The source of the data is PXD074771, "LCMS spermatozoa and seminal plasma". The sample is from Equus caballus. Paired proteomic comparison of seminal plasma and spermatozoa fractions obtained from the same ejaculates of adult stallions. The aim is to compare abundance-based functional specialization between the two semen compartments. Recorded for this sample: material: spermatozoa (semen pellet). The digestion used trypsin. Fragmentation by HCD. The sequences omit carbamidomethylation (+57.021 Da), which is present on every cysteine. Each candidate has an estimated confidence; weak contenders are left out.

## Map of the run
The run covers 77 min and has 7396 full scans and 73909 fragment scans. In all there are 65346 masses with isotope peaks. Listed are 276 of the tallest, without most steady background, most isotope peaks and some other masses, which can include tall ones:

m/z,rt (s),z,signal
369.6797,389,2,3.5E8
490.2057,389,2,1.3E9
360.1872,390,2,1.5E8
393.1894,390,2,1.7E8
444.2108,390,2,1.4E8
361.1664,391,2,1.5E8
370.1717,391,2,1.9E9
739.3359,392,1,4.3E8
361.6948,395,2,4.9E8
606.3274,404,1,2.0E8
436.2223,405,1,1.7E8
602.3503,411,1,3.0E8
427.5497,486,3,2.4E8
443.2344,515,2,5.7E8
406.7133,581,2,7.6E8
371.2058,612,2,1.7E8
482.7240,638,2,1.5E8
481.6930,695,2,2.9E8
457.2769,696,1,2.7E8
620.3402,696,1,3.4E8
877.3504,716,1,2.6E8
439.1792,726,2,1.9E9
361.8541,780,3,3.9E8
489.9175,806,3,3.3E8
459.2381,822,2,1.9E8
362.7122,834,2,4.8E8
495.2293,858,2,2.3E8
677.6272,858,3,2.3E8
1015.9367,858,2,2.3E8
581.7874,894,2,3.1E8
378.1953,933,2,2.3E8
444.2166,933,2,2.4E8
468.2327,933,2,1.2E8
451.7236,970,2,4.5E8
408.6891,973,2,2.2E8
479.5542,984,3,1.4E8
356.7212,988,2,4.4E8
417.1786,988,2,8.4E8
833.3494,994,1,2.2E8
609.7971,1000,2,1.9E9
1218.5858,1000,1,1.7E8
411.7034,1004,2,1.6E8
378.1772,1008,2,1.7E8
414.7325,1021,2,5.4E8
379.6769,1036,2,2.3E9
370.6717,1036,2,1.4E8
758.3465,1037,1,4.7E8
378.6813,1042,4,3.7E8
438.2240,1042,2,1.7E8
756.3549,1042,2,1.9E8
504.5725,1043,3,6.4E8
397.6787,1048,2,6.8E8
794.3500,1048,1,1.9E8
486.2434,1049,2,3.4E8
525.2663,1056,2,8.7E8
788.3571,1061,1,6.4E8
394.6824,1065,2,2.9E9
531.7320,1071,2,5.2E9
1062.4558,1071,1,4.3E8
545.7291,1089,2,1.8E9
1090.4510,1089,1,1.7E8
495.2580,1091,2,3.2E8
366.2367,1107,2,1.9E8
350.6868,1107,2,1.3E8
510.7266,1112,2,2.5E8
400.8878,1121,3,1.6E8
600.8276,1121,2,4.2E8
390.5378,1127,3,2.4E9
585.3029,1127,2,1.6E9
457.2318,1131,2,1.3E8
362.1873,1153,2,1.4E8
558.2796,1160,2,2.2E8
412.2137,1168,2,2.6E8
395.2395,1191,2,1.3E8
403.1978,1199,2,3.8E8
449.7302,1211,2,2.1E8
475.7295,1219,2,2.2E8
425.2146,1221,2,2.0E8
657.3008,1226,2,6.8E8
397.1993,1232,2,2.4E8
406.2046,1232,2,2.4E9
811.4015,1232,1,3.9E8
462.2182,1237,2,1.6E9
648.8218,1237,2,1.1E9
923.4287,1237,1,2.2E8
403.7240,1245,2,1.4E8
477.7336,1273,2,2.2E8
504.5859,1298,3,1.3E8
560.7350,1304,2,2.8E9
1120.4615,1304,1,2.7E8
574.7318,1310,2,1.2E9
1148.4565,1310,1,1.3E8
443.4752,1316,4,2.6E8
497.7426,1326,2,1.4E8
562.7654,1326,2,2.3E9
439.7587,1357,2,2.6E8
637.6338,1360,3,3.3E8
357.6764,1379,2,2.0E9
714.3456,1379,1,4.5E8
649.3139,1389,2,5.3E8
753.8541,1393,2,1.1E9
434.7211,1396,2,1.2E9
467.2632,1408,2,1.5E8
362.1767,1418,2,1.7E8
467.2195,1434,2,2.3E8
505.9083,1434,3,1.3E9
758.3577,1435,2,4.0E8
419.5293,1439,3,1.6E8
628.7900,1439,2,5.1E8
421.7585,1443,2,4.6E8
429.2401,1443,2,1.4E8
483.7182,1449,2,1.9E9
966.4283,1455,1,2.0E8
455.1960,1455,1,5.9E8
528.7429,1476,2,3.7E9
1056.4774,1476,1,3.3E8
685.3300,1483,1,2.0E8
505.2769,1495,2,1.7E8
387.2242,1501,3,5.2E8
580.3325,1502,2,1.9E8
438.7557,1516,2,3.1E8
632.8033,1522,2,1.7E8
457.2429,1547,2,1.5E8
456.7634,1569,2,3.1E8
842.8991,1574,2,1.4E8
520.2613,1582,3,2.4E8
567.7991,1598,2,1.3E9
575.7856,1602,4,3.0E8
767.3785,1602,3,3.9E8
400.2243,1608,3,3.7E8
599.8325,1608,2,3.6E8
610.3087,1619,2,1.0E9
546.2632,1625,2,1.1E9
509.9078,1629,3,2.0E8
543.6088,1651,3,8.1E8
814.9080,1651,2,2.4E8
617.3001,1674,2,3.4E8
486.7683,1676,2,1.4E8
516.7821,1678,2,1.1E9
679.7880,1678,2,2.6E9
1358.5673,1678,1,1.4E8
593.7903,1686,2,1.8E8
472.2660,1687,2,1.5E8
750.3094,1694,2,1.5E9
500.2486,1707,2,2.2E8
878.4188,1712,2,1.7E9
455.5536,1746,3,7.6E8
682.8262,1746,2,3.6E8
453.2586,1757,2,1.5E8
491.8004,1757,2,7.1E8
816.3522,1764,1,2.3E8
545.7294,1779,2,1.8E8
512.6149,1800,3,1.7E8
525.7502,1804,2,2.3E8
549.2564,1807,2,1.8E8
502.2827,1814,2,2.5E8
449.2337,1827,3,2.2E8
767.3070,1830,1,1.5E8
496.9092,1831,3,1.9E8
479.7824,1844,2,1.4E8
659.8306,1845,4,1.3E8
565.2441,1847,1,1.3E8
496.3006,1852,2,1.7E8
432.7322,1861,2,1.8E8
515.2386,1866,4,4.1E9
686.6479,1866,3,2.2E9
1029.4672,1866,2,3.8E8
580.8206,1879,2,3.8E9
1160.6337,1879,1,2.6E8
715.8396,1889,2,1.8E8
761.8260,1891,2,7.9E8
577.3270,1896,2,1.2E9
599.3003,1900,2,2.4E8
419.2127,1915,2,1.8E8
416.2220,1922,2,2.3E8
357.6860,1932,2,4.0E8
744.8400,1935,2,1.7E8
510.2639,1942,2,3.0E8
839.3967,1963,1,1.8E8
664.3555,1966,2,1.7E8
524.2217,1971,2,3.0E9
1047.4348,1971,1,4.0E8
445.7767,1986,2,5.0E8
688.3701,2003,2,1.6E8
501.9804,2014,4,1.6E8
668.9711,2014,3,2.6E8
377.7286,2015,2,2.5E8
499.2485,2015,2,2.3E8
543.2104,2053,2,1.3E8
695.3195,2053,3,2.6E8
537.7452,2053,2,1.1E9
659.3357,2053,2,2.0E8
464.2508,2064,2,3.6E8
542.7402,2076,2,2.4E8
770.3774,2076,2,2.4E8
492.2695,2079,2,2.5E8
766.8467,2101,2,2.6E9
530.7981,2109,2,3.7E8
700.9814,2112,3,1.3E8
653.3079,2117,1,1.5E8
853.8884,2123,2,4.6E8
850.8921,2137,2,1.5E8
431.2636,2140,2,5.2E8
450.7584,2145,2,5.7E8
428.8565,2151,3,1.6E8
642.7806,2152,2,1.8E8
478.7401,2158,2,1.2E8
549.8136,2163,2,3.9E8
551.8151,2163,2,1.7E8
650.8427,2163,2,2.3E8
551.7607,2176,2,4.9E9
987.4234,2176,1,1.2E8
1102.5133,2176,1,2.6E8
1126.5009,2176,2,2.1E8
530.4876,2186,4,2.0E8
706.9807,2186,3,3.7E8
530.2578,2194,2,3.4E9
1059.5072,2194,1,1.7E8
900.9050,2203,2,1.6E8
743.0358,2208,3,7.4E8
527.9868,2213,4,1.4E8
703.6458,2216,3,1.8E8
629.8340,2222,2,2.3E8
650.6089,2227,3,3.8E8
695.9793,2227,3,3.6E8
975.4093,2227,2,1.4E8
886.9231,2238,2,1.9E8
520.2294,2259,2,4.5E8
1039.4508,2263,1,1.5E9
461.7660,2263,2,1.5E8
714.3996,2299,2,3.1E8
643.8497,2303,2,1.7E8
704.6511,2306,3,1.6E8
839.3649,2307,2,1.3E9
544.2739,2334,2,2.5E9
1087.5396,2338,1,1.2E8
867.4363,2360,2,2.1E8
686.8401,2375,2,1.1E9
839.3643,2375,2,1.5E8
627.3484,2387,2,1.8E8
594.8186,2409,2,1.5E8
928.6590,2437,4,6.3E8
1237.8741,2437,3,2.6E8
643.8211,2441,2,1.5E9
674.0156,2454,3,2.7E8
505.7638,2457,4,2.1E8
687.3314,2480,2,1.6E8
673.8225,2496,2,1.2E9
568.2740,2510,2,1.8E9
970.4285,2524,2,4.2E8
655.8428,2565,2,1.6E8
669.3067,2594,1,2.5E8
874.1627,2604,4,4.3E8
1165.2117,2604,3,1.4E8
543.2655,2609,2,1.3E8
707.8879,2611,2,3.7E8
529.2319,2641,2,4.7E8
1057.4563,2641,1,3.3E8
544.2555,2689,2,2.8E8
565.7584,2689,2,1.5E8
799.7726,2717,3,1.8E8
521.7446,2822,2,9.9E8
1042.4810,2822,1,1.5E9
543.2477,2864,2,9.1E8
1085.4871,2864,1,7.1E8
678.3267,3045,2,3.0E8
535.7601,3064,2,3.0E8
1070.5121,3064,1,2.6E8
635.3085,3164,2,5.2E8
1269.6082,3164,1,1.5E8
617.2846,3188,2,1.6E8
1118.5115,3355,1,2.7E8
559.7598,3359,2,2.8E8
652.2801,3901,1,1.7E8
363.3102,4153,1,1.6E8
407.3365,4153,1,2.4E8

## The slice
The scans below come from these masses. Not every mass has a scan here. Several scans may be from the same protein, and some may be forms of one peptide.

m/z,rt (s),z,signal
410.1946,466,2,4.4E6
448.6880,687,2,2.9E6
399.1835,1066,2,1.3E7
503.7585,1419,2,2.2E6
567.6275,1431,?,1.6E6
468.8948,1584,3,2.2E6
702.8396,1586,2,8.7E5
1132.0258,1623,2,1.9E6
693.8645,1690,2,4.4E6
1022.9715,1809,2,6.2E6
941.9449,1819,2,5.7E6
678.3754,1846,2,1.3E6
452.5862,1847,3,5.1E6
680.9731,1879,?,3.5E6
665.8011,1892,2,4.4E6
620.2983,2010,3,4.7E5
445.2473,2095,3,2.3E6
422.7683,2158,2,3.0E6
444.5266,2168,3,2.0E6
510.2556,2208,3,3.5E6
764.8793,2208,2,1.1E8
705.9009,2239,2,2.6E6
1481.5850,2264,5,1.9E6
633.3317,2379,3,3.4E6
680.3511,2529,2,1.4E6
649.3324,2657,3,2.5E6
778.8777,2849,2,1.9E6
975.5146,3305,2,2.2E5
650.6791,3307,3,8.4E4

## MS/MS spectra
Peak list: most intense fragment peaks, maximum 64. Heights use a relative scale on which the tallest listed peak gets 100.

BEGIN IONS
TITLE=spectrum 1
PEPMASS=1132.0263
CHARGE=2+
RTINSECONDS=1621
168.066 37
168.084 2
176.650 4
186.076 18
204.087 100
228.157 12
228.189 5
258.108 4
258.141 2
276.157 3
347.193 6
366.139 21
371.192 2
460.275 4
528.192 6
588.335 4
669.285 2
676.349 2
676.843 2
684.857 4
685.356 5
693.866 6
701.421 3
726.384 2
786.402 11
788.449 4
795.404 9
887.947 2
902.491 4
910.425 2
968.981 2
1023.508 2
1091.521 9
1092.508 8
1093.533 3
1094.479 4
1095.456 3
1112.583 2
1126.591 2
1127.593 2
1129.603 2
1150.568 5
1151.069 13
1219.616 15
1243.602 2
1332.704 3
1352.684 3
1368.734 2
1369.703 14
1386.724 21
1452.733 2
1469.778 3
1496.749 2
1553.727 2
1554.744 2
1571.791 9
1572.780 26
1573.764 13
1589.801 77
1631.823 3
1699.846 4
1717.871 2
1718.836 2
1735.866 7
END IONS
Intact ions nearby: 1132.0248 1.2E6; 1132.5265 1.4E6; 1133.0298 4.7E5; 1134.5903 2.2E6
Call: QELN(+876.32)NSLQLAEK
Probability correct: 90%
Protein: Clusterin (CLU, Q29482)
Fragment assignments:
mz,ion
168.066,ox HexNAc-2H2O
186.076,ox HexNAc-H2O
204.087,ox HexNAc
258.108,b2+
258.141,y2-H2O+
276.157,y2+
347.193,y3+
366.139,ox HexHexNAc
371.192,b3+
460.275,y4+
528.192,ox Hex2HexNAc
588.335,y5+
669.285,b6-NH3+
693.866,Y0++
701.421,y6+
788.449,y7+
795.404,Y1++
902.491,y8+
910.425,b8-NH3+
1023.508,b9-NH3+
1112.583,y10-NH3+
1386.724,Y0+
1589.801,Y1+
1735.866,Y1+Fuc+

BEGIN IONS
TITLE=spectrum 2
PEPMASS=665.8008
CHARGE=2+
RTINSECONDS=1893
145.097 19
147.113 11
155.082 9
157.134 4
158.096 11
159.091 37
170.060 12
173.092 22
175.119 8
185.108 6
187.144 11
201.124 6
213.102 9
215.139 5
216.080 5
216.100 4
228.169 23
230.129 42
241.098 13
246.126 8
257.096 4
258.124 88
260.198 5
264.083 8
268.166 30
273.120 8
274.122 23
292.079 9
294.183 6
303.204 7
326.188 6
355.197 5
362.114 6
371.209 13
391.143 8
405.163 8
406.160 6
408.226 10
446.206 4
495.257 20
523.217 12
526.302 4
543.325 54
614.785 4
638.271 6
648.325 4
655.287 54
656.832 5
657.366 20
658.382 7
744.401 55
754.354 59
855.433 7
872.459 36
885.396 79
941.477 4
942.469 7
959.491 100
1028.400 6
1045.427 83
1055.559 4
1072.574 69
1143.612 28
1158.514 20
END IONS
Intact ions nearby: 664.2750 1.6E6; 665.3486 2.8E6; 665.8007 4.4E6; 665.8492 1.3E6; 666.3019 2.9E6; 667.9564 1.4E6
Call: ATLCMVCSNFK
Probability correct: 99%
Protein: Uncharacterized protein (F7DKI9)
Fragment assignments:
mz,ion
145.097,a2+
147.113,y1+
155.082,b2-H2O+
173.092,b2+
268.166,b3-H2O+
294.183,y2+
362.114,internal CSN
405.163,internal LCM
408.226,y3+
446.206,b4+
495.257,y4+
523.217,y8++
655.287,y5+
754.354,y6+
885.396,y7+
1028.400,y8-NH3+
1045.427,y8+
1158.514,y9+

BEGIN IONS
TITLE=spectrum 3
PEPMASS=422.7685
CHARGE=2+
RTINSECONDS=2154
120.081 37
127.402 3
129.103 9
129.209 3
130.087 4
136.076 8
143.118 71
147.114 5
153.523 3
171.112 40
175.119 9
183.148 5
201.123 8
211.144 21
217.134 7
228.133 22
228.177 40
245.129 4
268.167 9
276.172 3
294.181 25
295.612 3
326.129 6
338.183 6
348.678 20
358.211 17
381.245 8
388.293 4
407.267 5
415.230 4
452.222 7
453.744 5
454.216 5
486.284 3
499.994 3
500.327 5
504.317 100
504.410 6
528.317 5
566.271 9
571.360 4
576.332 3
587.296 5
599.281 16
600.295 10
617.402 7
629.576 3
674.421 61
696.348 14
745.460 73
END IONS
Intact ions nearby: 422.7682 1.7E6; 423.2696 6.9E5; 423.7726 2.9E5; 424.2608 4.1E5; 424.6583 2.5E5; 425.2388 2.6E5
Call: VAGLPLFK
Probability correct: 99%
Protein: Phosphoinositide phospholipase C (PLCZ1, A0A0B4KE72)
Fragment assignments:
mz,ion
120.081,imm(F)
129.103,y1-H2O+
130.087,y1-NH3+
143.118,a2+
147.114,y1+
171.112,b2+
183.148,internal LP-CO
211.144,internal LP
228.133,b3+
268.167,internal GLP
276.172,y2-H2O+
294.181,y2+
358.211,internal PLF
407.267,y3+
504.317,y4+
617.402,y5+
674.421,y6+
745.460,y7+

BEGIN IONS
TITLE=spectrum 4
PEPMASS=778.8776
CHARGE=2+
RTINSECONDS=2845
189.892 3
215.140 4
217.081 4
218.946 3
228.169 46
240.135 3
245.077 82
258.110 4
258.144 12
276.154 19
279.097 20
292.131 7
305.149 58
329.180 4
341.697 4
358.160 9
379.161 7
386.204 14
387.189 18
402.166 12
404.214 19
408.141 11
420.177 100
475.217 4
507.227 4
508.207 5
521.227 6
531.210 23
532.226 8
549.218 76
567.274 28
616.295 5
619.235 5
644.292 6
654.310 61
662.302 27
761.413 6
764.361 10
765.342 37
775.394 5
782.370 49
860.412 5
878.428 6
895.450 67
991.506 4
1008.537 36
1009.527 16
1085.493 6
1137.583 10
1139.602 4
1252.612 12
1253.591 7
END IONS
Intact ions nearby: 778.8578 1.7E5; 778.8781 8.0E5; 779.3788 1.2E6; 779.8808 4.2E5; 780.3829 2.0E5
Call: (+27.99)-LYDELLQSYQEK
Probability correct: 85%
Runners-up: something else (confidence 15%)
Protein: Clusterin (CLU, Q29482)
Fragment assignments:
mz,ion
217.081,internal DE-CO
245.077,internal DE
258.110,internal QE
258.144,y2-H2O+
276.154,y2+
279.097,internal YD
292.131,internal YQ
305.149,b2+
329.180,internal LQS
358.160,internal DEL
379.161,internal QSY
386.204,y3-H2O+
387.189,y3-NH3+
402.166,b3-H2O+
404.214,y3+
408.141,internal YDE
420.177,b3+
508.207,internal SYQE
521.227,a4+
531.210,b4-H2O+
549.218,b4+
567.274,y4+
644.292,b5-H2O+
654.310,y5+
662.302,b5+
764.361,y6-H2O+
765.342,y6-NH3+
775.394,b6+
782.370,y6+
878.428,y7-NH3+
895.450,y7+
991.506,y8-NH3+
1008.537,y8+
1137.583,y9+
1252.612,y10+

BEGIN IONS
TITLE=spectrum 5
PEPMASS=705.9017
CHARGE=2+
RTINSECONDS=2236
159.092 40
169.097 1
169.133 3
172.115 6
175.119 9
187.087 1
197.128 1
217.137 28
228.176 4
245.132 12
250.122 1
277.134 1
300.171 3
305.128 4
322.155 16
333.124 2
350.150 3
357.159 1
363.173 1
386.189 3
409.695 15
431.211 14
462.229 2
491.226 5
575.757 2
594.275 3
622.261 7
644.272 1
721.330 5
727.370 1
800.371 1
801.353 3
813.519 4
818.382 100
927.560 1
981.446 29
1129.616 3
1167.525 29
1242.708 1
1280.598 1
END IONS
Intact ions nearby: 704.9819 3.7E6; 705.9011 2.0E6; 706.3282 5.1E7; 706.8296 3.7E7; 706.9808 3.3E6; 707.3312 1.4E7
Call: APIDSNPITLTIR
Probability correct: 90%
Protein: Phosphoinositide phospholipase C (PLCZ1, A0A0B4KE72)
Fragment assignments:
mz,ion
169.097,b2+
175.119,y1+
813.519,y7+
927.560,y8+
1129.616,y10+
1242.708,y11+

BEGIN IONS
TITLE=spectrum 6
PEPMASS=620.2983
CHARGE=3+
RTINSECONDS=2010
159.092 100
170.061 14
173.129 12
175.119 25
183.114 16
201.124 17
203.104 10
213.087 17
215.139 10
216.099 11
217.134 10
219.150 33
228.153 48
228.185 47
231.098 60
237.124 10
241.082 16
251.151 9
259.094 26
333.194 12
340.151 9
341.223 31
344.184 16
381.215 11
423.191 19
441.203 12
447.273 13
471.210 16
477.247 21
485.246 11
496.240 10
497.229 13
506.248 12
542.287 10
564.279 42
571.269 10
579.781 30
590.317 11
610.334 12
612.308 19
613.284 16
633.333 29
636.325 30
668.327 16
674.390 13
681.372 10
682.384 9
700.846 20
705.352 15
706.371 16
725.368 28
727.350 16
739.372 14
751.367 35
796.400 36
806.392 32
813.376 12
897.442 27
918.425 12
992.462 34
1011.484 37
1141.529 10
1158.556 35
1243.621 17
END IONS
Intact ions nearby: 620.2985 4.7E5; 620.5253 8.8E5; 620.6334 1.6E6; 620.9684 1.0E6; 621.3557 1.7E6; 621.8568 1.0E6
Call: EEVTEIFNTYSENRK
Probability correct: 99%
Protein: Phosphoinositide phospholipase C (PLCZ1, A0A0B4KE72)
Fragment assignments:
mz,ion
231.098,a2+
241.082,b2-H2O+
259.094,b2+
340.151,b3-H2O+
344.184,internal TEI
441.203,b4-H2O+
506.248,y8++
571.269,y9-NH3++
579.781,y9++
633.333,y5+
636.325,y10++
700.846,y11++
751.367,y12++
796.400,y6+
897.442,y7+
1011.484,y8+
1141.529,y9-NH3+
1158.556,y9+

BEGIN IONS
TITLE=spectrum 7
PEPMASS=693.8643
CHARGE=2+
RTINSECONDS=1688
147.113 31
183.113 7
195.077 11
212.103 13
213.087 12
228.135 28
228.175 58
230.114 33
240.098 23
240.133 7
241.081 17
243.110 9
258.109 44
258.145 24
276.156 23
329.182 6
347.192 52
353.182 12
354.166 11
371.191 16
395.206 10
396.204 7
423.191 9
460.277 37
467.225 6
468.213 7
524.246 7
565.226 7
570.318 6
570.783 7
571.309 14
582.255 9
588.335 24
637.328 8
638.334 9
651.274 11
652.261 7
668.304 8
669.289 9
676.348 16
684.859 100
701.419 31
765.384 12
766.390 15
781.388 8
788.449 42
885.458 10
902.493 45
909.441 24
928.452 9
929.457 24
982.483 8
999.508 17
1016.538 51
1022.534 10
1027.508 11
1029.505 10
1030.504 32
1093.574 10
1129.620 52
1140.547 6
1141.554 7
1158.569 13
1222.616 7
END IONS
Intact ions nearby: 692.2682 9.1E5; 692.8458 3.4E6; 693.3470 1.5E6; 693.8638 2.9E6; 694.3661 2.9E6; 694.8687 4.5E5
Call: QELNNSLQLAEK
Probability correct: 99%
Protein: Clusterin (CLU, Q29482)
Fragment assignments:
mz,ion
147.113,y1+
230.114,a2+
240.098,b2-H2O+
241.081,b2-NH3+
258.109,b2+
258.145,y2-H2O+
276.156,y2+
329.182,y3-H2O+
347.192,y3+
353.182,b3-H2O+
354.166,b3-NH3+
371.191,b3+
460.277,y4+
467.225,b4-H2O+
468.213,b4-NH3+
571.309,y5-NH3+
582.255,b5-NH3+
588.335,y5+
668.304,b6-H2O+
669.289,b6-NH3+
684.859,precursor-H2O++
701.419,y6+
781.388,b7-H2O+
788.449,y7+
885.458,y8-NH3+
902.493,y8+
909.441,b8-H2O+
999.508,y9-NH3+
1016.538,y9+
1022.534,b9-H2O+
1129.620,y10+
1222.616,b11-H2O+
Apparently also in the isolation window: INQTYQLEYGR, charge 2, m/z 692.85; its peaks: b2+ 228.135, y3+ 395.206, y4+ 524.246, y5+ 637.328, y6+ 765.384, y7+ 928.452, y8+ 1029.505

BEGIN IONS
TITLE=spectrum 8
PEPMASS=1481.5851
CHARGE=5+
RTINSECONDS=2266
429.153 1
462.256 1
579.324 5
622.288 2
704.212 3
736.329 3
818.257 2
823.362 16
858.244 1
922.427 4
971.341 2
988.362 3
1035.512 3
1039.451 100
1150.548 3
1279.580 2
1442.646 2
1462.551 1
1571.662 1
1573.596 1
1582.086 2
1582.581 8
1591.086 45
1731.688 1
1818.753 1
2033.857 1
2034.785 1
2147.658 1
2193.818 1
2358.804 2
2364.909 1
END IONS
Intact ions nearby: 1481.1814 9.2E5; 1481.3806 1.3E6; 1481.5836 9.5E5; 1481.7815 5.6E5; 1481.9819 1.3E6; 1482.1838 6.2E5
Call: unknown

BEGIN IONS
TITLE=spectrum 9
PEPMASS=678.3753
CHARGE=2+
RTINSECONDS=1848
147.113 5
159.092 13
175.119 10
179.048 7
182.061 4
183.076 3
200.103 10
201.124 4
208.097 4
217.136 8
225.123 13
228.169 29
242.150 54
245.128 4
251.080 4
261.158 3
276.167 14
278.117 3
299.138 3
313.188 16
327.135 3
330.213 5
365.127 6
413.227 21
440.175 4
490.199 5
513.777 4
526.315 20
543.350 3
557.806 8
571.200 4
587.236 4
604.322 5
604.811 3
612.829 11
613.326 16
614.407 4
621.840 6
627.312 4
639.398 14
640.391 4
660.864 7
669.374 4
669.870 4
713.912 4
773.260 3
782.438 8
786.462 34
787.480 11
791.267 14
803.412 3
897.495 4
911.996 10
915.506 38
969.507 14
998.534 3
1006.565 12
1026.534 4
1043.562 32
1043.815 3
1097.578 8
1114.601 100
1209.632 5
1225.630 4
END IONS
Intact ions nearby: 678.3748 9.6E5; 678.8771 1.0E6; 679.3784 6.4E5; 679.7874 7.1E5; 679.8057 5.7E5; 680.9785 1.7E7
Call: LQAQEFILHTR
Probability correct: 99%
Protein: Phosphoinositide phospholipase C (PLCZ1, A0A0B4KE72)
Fragment assignments:
mz,ion
175.119,y1+
200.103,internal QA
225.123,b2-NH3+
242.150,b2+
276.167,y2+
313.188,b3+
413.227,y3+
513.777,y8-NH3++
526.315,y4+
557.806,y9++
612.829,y10-H2O++
613.326,y10-NH3++
621.840,y10++
639.398,y5+
669.374,precursor-H2O++
669.870,precursor-NH3++
786.462,y6+
897.495,y7-H2O+
915.506,y7+
1026.534,y8-NH3+
1043.562,y8+
1097.578,y9-NH3+
1114.601,y9+
1225.630,y10-NH3+

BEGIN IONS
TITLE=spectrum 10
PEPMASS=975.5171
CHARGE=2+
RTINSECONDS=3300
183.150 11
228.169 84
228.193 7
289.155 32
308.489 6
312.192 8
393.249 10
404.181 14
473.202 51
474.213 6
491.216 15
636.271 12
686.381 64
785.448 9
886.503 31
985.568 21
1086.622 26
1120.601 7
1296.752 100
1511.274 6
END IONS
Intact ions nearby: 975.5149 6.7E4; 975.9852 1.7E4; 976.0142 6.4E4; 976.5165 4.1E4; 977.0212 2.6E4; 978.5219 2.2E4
Call: (+27.99)-LFDSYPITVTVPEVVSR
Probability correct: 90%
Protein: Clusterin (CLU, Q29482)
Fragment assignments:
mz,ion
289.155,b2+
312.192,internal PIT
404.181,b3+
473.202,b4-H2O+
491.216,b4+
636.271,b5-H2O+
686.381,y6+
785.448,y7+
886.503,y8+
985.568,y9+
1086.622,y10+
1296.752,y12+

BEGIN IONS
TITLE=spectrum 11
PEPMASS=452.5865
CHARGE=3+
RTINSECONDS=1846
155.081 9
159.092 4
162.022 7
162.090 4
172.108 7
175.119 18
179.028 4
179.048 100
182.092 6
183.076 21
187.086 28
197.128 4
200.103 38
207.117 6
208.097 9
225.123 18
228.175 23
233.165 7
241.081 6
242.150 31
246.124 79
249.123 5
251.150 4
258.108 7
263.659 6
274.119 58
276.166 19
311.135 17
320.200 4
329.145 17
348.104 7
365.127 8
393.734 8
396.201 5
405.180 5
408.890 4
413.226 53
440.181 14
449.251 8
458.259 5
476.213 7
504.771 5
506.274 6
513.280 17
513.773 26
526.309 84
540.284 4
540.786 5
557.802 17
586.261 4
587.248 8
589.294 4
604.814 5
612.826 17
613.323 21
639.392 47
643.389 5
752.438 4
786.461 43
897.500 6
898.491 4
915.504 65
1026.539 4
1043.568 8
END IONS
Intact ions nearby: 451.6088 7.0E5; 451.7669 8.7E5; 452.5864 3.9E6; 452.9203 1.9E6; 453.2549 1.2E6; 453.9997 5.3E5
The same neutral mass as scan 9, in a different charge state and at about the same time. The peaks in common include that scan's y2+, y3+, y4+, y5+, y6+, y7+, y8+ and y9++.
Call: LQAQEFILHTR
Probability correct: 99%
Protein: Phosphoinositide phospholipase C (PLCZ1, A0A0B4KE72)
Fragment assignments:
mz,ion
172.108,internal QA-CO
175.119,y1+
200.103,internal QA
207.117,y3++
225.123,b2-NH3+
242.150,b2+
251.150,internal LH
258.108,internal QE
263.659,y4++
276.166,y2+
311.135,internal AQE-H2O
320.200,y5++
329.145,internal AQE
393.734,y6++
396.201,y3-NH3+
405.180,internal QEF
413.226,y3+
449.251,y7-H2O++
458.259,y7++
476.213,internal AQEF
513.280,y8-H2O++
513.773,y8-NH3++
526.309,y4+
557.802,y9++
612.826,y10-H2O++
613.323,y10-NH3++
639.392,y5+
786.461,y6+
897.500,y7-H2O+
915.504,y7+
1026.539,y8-NH3+
1043.568,y8+

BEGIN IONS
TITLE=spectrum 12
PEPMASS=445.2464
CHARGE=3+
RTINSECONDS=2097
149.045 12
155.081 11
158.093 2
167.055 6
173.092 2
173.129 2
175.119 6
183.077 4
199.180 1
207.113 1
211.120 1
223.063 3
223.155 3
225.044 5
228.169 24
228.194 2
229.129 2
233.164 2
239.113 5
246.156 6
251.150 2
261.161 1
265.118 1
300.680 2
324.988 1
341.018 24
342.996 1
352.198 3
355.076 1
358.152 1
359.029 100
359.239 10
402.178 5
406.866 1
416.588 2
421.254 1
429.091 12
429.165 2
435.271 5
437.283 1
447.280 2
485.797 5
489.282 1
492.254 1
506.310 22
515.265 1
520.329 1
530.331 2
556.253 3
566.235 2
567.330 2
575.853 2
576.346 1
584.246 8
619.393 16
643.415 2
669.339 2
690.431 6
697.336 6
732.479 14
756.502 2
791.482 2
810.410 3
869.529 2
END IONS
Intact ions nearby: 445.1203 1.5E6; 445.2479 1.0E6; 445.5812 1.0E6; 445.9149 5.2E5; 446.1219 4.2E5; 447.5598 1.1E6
Call: EAYTHIIFLAR
Probability correct: 99%
Protein: Lysosomal alpha-glucosidase (GAA, F6W5W1)
Fragment assignments:
mz,ion
158.093,y1-NH3+
173.092,a2+
175.119,y1+
183.077,b2-H2O+
229.129,y2-NH3+
246.156,y2+
352.198,internal THI
359.239,y3+
402.178,internal YTH
435.271,y7++
485.797,y8++
489.282,y4-NH3+
506.310,y4+
515.265,internal YTHI
567.330,y9++
584.246,b5-H2O+
619.393,y5+
697.336,b6-H2O+
732.479,y6+
810.410,b7-H2O+
869.529,y7+

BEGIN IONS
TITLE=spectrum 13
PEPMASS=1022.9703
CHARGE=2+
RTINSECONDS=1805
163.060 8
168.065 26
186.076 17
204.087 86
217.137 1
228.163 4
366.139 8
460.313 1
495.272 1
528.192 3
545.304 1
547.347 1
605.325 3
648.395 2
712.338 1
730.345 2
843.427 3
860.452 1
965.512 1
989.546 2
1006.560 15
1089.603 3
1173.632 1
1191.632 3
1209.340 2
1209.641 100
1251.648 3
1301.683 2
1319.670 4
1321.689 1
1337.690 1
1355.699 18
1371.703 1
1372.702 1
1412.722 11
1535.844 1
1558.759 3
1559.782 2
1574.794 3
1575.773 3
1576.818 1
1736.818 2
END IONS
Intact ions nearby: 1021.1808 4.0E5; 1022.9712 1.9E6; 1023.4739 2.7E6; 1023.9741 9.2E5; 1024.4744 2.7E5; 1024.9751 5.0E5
Call: MLN(+1038.38)TSSLLK
Probability correct: 90%
Protein: Clusterin (CLU, Q29482)
Fragment assignments:
mz,ion
168.065,ox HexNAc-2H2O
186.076,ox HexNAc-H2O
204.087,ox HexNAc
217.137,a2+
366.139,ox HexHexNAc
460.313,y4+
528.192,ox Hex2HexNAc
547.347,y5+
605.325,Y1++
648.395,y6+
730.345,b7-NH3+
843.427,b8-NH3+
860.452,b8+
1006.560,Y0+
1209.641,Y1+
1355.699,Y1+Fuc+
1412.722,Y2+
1558.759,Y2+Fuc+
1574.794,Y3+
1736.818,Y4+

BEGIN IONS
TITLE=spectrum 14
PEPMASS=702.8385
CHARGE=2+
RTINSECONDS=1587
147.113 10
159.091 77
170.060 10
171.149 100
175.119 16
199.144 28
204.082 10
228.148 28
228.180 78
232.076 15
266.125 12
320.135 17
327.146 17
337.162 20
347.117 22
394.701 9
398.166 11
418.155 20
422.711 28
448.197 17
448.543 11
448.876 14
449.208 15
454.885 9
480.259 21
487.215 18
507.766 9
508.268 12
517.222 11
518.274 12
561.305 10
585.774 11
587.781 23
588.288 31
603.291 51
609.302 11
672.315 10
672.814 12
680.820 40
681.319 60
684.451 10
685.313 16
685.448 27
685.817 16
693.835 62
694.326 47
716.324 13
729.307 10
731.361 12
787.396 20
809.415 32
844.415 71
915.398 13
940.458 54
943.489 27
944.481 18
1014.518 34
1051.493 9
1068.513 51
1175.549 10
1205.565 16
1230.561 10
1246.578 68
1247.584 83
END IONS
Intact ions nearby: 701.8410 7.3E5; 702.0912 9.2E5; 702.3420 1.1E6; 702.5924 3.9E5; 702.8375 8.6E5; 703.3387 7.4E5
Call: QAHQMSLEGFTR
Probability correct: 99%
Protein: Phosphoinositide phospholipase C (PLCZ1, A0A0B4KE72)
Fragment assignments:
mz,ion
175.119,y1+
320.135,b3-NH3+
337.162,b3+
448.197,b4-NH3+
480.259,y4+
603.291,y10++
609.302,y5+
693.835,precursor-H2O++
694.326,precursor-NH3++
809.415,y7+
940.458,y8+
1051.493,y9-NH3+
1068.513,y9+
1205.565,y10+
1230.561,b11+

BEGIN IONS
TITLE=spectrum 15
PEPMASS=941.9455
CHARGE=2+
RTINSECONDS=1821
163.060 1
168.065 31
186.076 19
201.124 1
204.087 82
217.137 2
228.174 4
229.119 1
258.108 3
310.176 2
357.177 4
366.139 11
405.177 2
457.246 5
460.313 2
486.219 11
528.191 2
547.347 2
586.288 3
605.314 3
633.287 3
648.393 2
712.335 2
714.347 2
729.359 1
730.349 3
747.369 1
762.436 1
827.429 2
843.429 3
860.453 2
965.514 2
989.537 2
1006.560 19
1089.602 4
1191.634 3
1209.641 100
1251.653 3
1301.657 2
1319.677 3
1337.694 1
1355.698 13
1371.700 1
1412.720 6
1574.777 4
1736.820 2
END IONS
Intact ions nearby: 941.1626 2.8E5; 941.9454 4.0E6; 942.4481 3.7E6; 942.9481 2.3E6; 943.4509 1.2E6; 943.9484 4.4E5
Call: MLN(+876.32)TSSLLK
Probability correct: 90%
Protein: Clusterin (CLU, Q29482)
Fragment assignments:
mz,ion
168.065,ox HexNAc-2H2O
186.076,ox HexNAc-H2O
201.124,internal SL
204.087,ox HexNAc
217.137,a2+
366.139,ox HexHexNAc
460.313,y4+
528.191,ox Hex2HexNAc
547.347,y5+
648.393,y6+
729.359,b7-H2O+
730.349,b7-NH3+
747.369,b7+
762.436,y7+
843.429,b8-NH3+
860.453,b8+
1006.560,Y0+
1209.641,Y1+
1355.698,Y1+Fuc+
1412.720,Y2+
1574.777,Y3+
1736.820,Y4+

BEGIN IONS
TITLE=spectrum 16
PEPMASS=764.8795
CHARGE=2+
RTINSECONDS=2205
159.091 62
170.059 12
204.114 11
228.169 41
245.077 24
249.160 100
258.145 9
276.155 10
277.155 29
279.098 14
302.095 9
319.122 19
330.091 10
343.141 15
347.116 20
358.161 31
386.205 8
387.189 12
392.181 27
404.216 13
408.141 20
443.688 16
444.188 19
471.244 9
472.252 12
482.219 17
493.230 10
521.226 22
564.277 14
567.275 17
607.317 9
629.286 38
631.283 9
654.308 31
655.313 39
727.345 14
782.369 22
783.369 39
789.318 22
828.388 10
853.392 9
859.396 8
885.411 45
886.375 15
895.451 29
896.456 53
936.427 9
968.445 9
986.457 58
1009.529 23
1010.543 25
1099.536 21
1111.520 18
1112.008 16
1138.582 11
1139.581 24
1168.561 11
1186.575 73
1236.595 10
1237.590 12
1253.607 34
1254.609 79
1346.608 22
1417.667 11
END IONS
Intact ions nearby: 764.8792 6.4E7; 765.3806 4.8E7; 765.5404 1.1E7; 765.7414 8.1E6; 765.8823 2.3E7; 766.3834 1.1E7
Relative to scan 4, the neutral mass is about 28.00 Da lighter. The peaks in common include scan 4's y2+, y3+, y4+, y5+, y6+ and y7+. Shifted by that mass: that scan's b2+ to 277.155, b3+ to 392.181, b4+ to 521.226.
Call: LYDELLQSYQEK
Probability correct: 99%
Protein: Clusterin (CLU, Q29482)
Fragment assignments:
mz,ion
249.160,a2+
258.145,y2-H2O+
276.155,y2+
277.155,b2+
358.161,internal DEL
386.205,y3-H2O+
387.189,y3-NH3+
392.181,b3+
404.216,y3+
408.141,internal YDE
471.244,internal DELL
493.230,a4+
521.226,b4+
567.275,y4+
654.308,y5+
782.369,y6+
895.451,y7+
1236.595,b10-NH3+
1237.590,b10-NH3+ isotope
1253.607,b10+

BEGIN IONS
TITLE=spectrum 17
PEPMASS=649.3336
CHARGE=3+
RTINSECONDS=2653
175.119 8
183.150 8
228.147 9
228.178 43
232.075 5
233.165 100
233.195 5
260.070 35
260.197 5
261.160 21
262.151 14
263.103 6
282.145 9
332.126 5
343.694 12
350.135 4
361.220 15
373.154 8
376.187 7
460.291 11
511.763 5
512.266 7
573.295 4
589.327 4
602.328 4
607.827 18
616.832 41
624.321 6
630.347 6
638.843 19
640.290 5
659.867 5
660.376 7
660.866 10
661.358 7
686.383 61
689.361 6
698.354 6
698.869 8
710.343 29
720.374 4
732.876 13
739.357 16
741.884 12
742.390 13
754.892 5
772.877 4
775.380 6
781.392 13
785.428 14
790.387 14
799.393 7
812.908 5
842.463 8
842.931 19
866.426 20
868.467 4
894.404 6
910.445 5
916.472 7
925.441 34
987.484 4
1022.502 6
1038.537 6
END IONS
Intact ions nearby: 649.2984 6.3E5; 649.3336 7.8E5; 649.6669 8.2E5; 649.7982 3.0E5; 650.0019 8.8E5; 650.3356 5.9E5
Call: no peptide assigned

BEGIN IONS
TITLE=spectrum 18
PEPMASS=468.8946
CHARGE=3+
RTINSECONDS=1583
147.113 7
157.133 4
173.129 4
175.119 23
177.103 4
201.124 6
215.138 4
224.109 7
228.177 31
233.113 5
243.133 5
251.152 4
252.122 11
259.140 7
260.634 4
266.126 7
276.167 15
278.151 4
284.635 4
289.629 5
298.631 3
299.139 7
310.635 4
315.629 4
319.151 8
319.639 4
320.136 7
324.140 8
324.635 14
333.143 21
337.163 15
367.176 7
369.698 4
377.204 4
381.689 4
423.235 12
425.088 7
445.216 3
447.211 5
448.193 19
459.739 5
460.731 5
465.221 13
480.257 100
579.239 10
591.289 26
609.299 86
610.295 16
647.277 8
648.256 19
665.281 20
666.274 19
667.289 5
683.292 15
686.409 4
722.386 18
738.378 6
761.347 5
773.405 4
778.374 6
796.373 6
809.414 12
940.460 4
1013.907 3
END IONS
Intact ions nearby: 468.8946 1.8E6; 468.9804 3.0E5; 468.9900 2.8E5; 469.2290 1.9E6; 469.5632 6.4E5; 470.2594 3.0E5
Same neutral mass as scan 14, at another charge and at about the same time. The peaks in common include that scan's b3+, y1+, y4+, y5+, y7+ and y8+.
Call: QAHQMSLEGFTR
Probability correct: 99%
Protein: Phosphoinositide phospholipase C (PLCZ1, A0A0B4KE72)
Fragment assignments:
mz,ion
173.129,internal SL-CO
175.119,y1+
201.124,internal SL
215.138,internal LE-CO
224.109,b4-H2O++
233.113,b4++
243.133,internal LE
259.140,y2-NH3+
266.126,internal HQ
276.167,y2+
289.629,b5-H2O++
298.631,b5++
319.151,b3-H2O+
320.136,b3-NH3+
333.143,b6-H2O++
337.163,b3+
423.235,y3+
447.211,b4-H2O+
448.193,b4-NH3+
465.221,b4+
480.257,y4+
579.239,b5-NH3+
591.289,y5-H2O+
609.299,y5+
665.281,b6-H2O+
666.274,b6-NH3+
683.292,b6+
722.386,y6+
778.374,b7-H2O+
796.373,b7+
809.414,y7+
940.460,y8+

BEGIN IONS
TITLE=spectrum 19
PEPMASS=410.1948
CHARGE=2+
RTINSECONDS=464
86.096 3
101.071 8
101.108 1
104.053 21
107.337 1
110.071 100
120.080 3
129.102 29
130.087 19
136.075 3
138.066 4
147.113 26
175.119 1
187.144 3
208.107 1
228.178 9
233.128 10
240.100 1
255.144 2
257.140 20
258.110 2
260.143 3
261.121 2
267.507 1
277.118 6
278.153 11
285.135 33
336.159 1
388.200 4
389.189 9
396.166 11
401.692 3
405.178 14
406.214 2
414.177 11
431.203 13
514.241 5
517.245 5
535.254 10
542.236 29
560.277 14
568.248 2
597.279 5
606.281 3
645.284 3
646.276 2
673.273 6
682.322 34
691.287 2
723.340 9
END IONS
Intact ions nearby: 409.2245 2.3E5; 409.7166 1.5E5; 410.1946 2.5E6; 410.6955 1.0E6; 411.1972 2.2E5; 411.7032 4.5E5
Call: HFQ(+0.98)AGMK
Probability correct: 99%
Protein: Coagulation factor V (F5, F7DZ01)
Fragment assignments:
mz,ion
101.108,imm(K)
104.053,imm(M)
110.071,imm(H)
120.080,imm(F)
129.102,y1-H2O+
130.087,y1-NH3+
147.113,y1+
257.140,a2+
258.110,internal Q(+0.98)AG
260.143,y2-H2O+
277.118,internal FQ(+0.98)
278.153,y2+
285.135,b2+
388.200,y4-H2O+
389.189,y4-NH3+
396.166,b3-H2O+
405.178,internal FQ(+0.98)AG
406.214,y4+
414.177,b3+
514.241,a5+
535.254,y5+
542.236,b5+
645.284,a6+
673.273,b6+
682.322,y6+

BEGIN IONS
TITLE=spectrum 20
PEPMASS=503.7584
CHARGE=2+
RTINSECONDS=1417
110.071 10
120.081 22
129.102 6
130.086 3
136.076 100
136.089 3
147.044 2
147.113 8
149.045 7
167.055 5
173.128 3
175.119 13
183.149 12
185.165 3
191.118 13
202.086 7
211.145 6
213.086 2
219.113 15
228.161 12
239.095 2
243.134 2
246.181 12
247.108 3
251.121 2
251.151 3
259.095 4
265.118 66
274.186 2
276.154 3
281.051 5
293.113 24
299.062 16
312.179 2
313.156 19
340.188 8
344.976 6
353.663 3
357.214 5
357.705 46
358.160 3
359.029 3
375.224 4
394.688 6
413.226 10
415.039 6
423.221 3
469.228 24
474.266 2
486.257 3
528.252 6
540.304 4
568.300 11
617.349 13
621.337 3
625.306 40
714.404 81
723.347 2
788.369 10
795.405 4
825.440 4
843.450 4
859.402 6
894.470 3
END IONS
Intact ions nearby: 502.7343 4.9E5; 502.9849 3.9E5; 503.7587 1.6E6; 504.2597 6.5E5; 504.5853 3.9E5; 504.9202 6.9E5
Call: YEPIEEVK
Probability correct: 99%
Protein: Phosphoinositide phospholipase C (PLCZ1, A0A0B4KE72)
Fragment assignments:
mz,ion
129.102,y1-H2O+
130.086,y1-NH3+
136.076,imm(Y)
147.113,y1+
183.149,internal PI-CO
211.145,internal PI
243.134,internal IE
246.181,y2+
259.095,internal EE
265.118,a2+
293.113,b2+
340.188,internal EPI
357.214,y3-H2O+
357.705,y6++
358.160,internal EEV
375.224,y3+
413.226,y7-H2O++
469.228,internal EPIE
486.257,y4-H2O+
568.300,internal PIEEV
617.349,y5+
714.404,y6+
825.440,y7-H2O+
843.450,y7+

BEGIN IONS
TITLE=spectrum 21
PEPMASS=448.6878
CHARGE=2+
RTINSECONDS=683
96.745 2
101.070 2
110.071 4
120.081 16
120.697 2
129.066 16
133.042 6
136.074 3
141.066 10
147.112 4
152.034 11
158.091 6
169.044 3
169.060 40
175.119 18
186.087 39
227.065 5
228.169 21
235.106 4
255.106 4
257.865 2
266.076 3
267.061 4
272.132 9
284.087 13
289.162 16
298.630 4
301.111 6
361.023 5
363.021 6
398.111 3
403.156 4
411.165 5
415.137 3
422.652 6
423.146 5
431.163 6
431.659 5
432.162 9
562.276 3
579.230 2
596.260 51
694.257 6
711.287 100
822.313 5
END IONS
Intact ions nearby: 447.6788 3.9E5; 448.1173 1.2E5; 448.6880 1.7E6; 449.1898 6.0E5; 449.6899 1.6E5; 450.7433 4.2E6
Call: GQDFCNR
Probability correct: 95%
Protein: Uncharacterized protein (F7DKI9)
Fragment assignments:
mz,ion
101.070,imm(Q)
120.081,imm(F)
133.042,imm(C(cam))
158.091,a2+
169.060,b2-NH3+
175.119,y1+
186.087,b2+
272.132,y2-NH3+
284.087,b3-NH3+
289.162,y2+
298.630,y4++
301.111,b3+
411.165,y6-H2O++
432.162,y3-NH3+
579.230,y4-NH3+
596.260,y4+
694.257,y5-NH3+
711.287,y5+
822.313,y6-NH3+

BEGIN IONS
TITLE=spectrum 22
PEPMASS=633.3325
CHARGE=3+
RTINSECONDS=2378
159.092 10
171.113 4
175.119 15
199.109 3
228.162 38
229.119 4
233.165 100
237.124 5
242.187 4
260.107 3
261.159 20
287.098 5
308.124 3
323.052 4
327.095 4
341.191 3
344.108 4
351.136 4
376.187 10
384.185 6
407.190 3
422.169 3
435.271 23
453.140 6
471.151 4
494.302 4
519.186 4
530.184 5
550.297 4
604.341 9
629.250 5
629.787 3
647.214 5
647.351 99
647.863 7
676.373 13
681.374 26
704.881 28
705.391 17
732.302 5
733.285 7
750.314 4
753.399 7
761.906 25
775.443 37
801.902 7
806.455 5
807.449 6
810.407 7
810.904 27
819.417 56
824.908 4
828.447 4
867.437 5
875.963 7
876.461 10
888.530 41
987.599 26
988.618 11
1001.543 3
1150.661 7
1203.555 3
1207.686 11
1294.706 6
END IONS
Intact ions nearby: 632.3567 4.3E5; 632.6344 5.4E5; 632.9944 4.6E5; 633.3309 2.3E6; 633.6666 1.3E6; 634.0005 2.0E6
Call: FLDNGGSGYVLKPDFLR
Probability correct: 99%
Protein: Phosphoinositide phospholipase C (PLCZ1, A0A0B4KE72)
Fragment assignments:
mz,ion
175.119,y1+
229.119,internal LD
233.165,a2+
242.187,internal LK
261.159,b2+
287.098,internal DNG
308.124,internal SGY
376.187,b3+
407.190,internal SGYV
435.271,y3+
494.302,y8++
550.297,y4+
604.341,y10++
647.351,y5+
647.863,y11++
676.373,y12++
704.881,y13++
753.399,y14-NH3++
761.906,y14++
775.443,y6+
810.407,y15-H2O++
810.904,y15-NH3++
819.417,y15++
867.437,y16-NH3++
875.963,y16++
876.461,y16++ isotope
888.530,y7+
987.599,y8+
1150.661,y9+
1207.686,y10+
1294.706,y11+

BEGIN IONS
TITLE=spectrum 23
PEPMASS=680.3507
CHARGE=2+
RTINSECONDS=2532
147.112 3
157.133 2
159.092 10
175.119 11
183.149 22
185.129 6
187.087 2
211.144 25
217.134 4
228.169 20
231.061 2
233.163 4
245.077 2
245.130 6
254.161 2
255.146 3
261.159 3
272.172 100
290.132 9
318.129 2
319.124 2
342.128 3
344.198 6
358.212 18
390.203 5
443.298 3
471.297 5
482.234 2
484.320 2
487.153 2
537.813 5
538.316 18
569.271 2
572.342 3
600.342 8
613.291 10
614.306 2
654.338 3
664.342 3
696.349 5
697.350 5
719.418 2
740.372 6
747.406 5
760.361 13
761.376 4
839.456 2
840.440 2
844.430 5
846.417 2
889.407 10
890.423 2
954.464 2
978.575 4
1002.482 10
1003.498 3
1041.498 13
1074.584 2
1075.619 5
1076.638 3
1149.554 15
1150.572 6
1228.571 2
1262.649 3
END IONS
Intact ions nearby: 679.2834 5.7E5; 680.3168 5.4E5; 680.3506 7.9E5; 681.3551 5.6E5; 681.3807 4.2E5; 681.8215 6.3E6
Call: PLFLEFPEDPR
Probability correct: 99%
Protein: Lysosomal alpha-glucosidase (GAA, F6W5W1)
Fragment assignments:
mz,ion
175.119,y1+
183.149,a2+
211.144,b2+
217.134,internal FP-CO
233.163,internal LF-CO
245.077,internal ED
245.130,internal FP
254.161,y2-H2O+
255.146,y2-NH3+
261.159,internal LF
272.172,y2+
342.128,internal PED
358.212,b3+
390.203,internal FLE
443.298,a4+
471.297,b4+
572.342,a5+
600.342,b5+
613.291,y5+
719.418,a6+
747.406,b6+
760.361,y6+
889.407,y7+
1002.482,y8+
1149.554,y9+
1262.649,y10+

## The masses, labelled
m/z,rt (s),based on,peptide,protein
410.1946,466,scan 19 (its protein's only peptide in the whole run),HFQ(+0.98)AGMK,Coagulation factor V (F7DZ01) (rests on one peptide)
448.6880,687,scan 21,GQDFCNR,Uncharacterized protein (F7DKI9)
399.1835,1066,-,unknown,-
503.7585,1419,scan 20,YEPIEEVK,PLCZ1
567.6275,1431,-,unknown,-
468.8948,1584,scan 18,QAHQMSLEGFTR,PLCZ1
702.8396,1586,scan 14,QAHQMSLEGFTR,PLCZ1
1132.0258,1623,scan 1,QELN(+876.32)NSLQLAEK,CLU
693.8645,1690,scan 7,QELNNSLQLAEK,CLU
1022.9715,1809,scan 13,MLN(+1038.38)TSSLLK,CLU
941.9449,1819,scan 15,MLN(+876.32)TSSLLK,CLU
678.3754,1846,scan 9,LQAQEFILHTR,PLCZ1
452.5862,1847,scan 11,LQAQEFILHTR,PLCZ1
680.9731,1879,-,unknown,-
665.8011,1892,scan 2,ATLCMVCSNFK,Uncharacterized protein (F7DKI9)
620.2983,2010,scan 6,EEVTEIFNTYSENRK,PLCZ1
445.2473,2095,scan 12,EAYTHIIFLAR,GAA
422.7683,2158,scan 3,VAGLPLFK,PLCZ1
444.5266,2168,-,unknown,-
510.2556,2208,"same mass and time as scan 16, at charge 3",LYDELLQSYQEK,CLU
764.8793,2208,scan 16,LYDELLQSYQEK,CLU
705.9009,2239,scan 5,APIDSNPITLTIR,PLCZ1
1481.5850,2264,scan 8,unknown,-
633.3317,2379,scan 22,FLDNGGSGYVLKPDFLR,PLCZ1
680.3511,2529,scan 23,PLFLEFPEDPR,GAA
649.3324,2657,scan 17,unknown,-
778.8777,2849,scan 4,(+27.99)-LYDELLQSYQEK,CLU
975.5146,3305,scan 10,(+27.99)-LFDSYPITVTVPEVVSR,CLU
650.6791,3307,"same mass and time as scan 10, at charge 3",(+27.99)-LFDSYPITVTVPEVVSR,CLU

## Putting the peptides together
- Scans 1, 4, 7, 10, 13, 15 and 16: 4 peptides of Clusterin (CLU, Q29482). These scans cover residues 325-336, 340-360 and 409-425 of its 449 residues.
- Scans 2 and 21: 2 peptides of Uncharacterized protein (F7DKI9). These scans cover residues 179-189 and 254-260 of its 271 residues.
- Scans 3, 5, 6, 9, 11, 14, 18, 20 and 22: 7 peptides of Phosphoinositide phospholipase C (PLCZ1, A0A0B4KE72). These scans cover residues 71-85, 117-136, 360-367, 418-428, 477-493 and 504-516 of its 638 residues.
- Scans 12 and 23: 2 peptides of Lysosomal alpha-glucosidase (GAA, F6W5W1). These scans cover residues 746-756 and 891-901 of its 972 residues.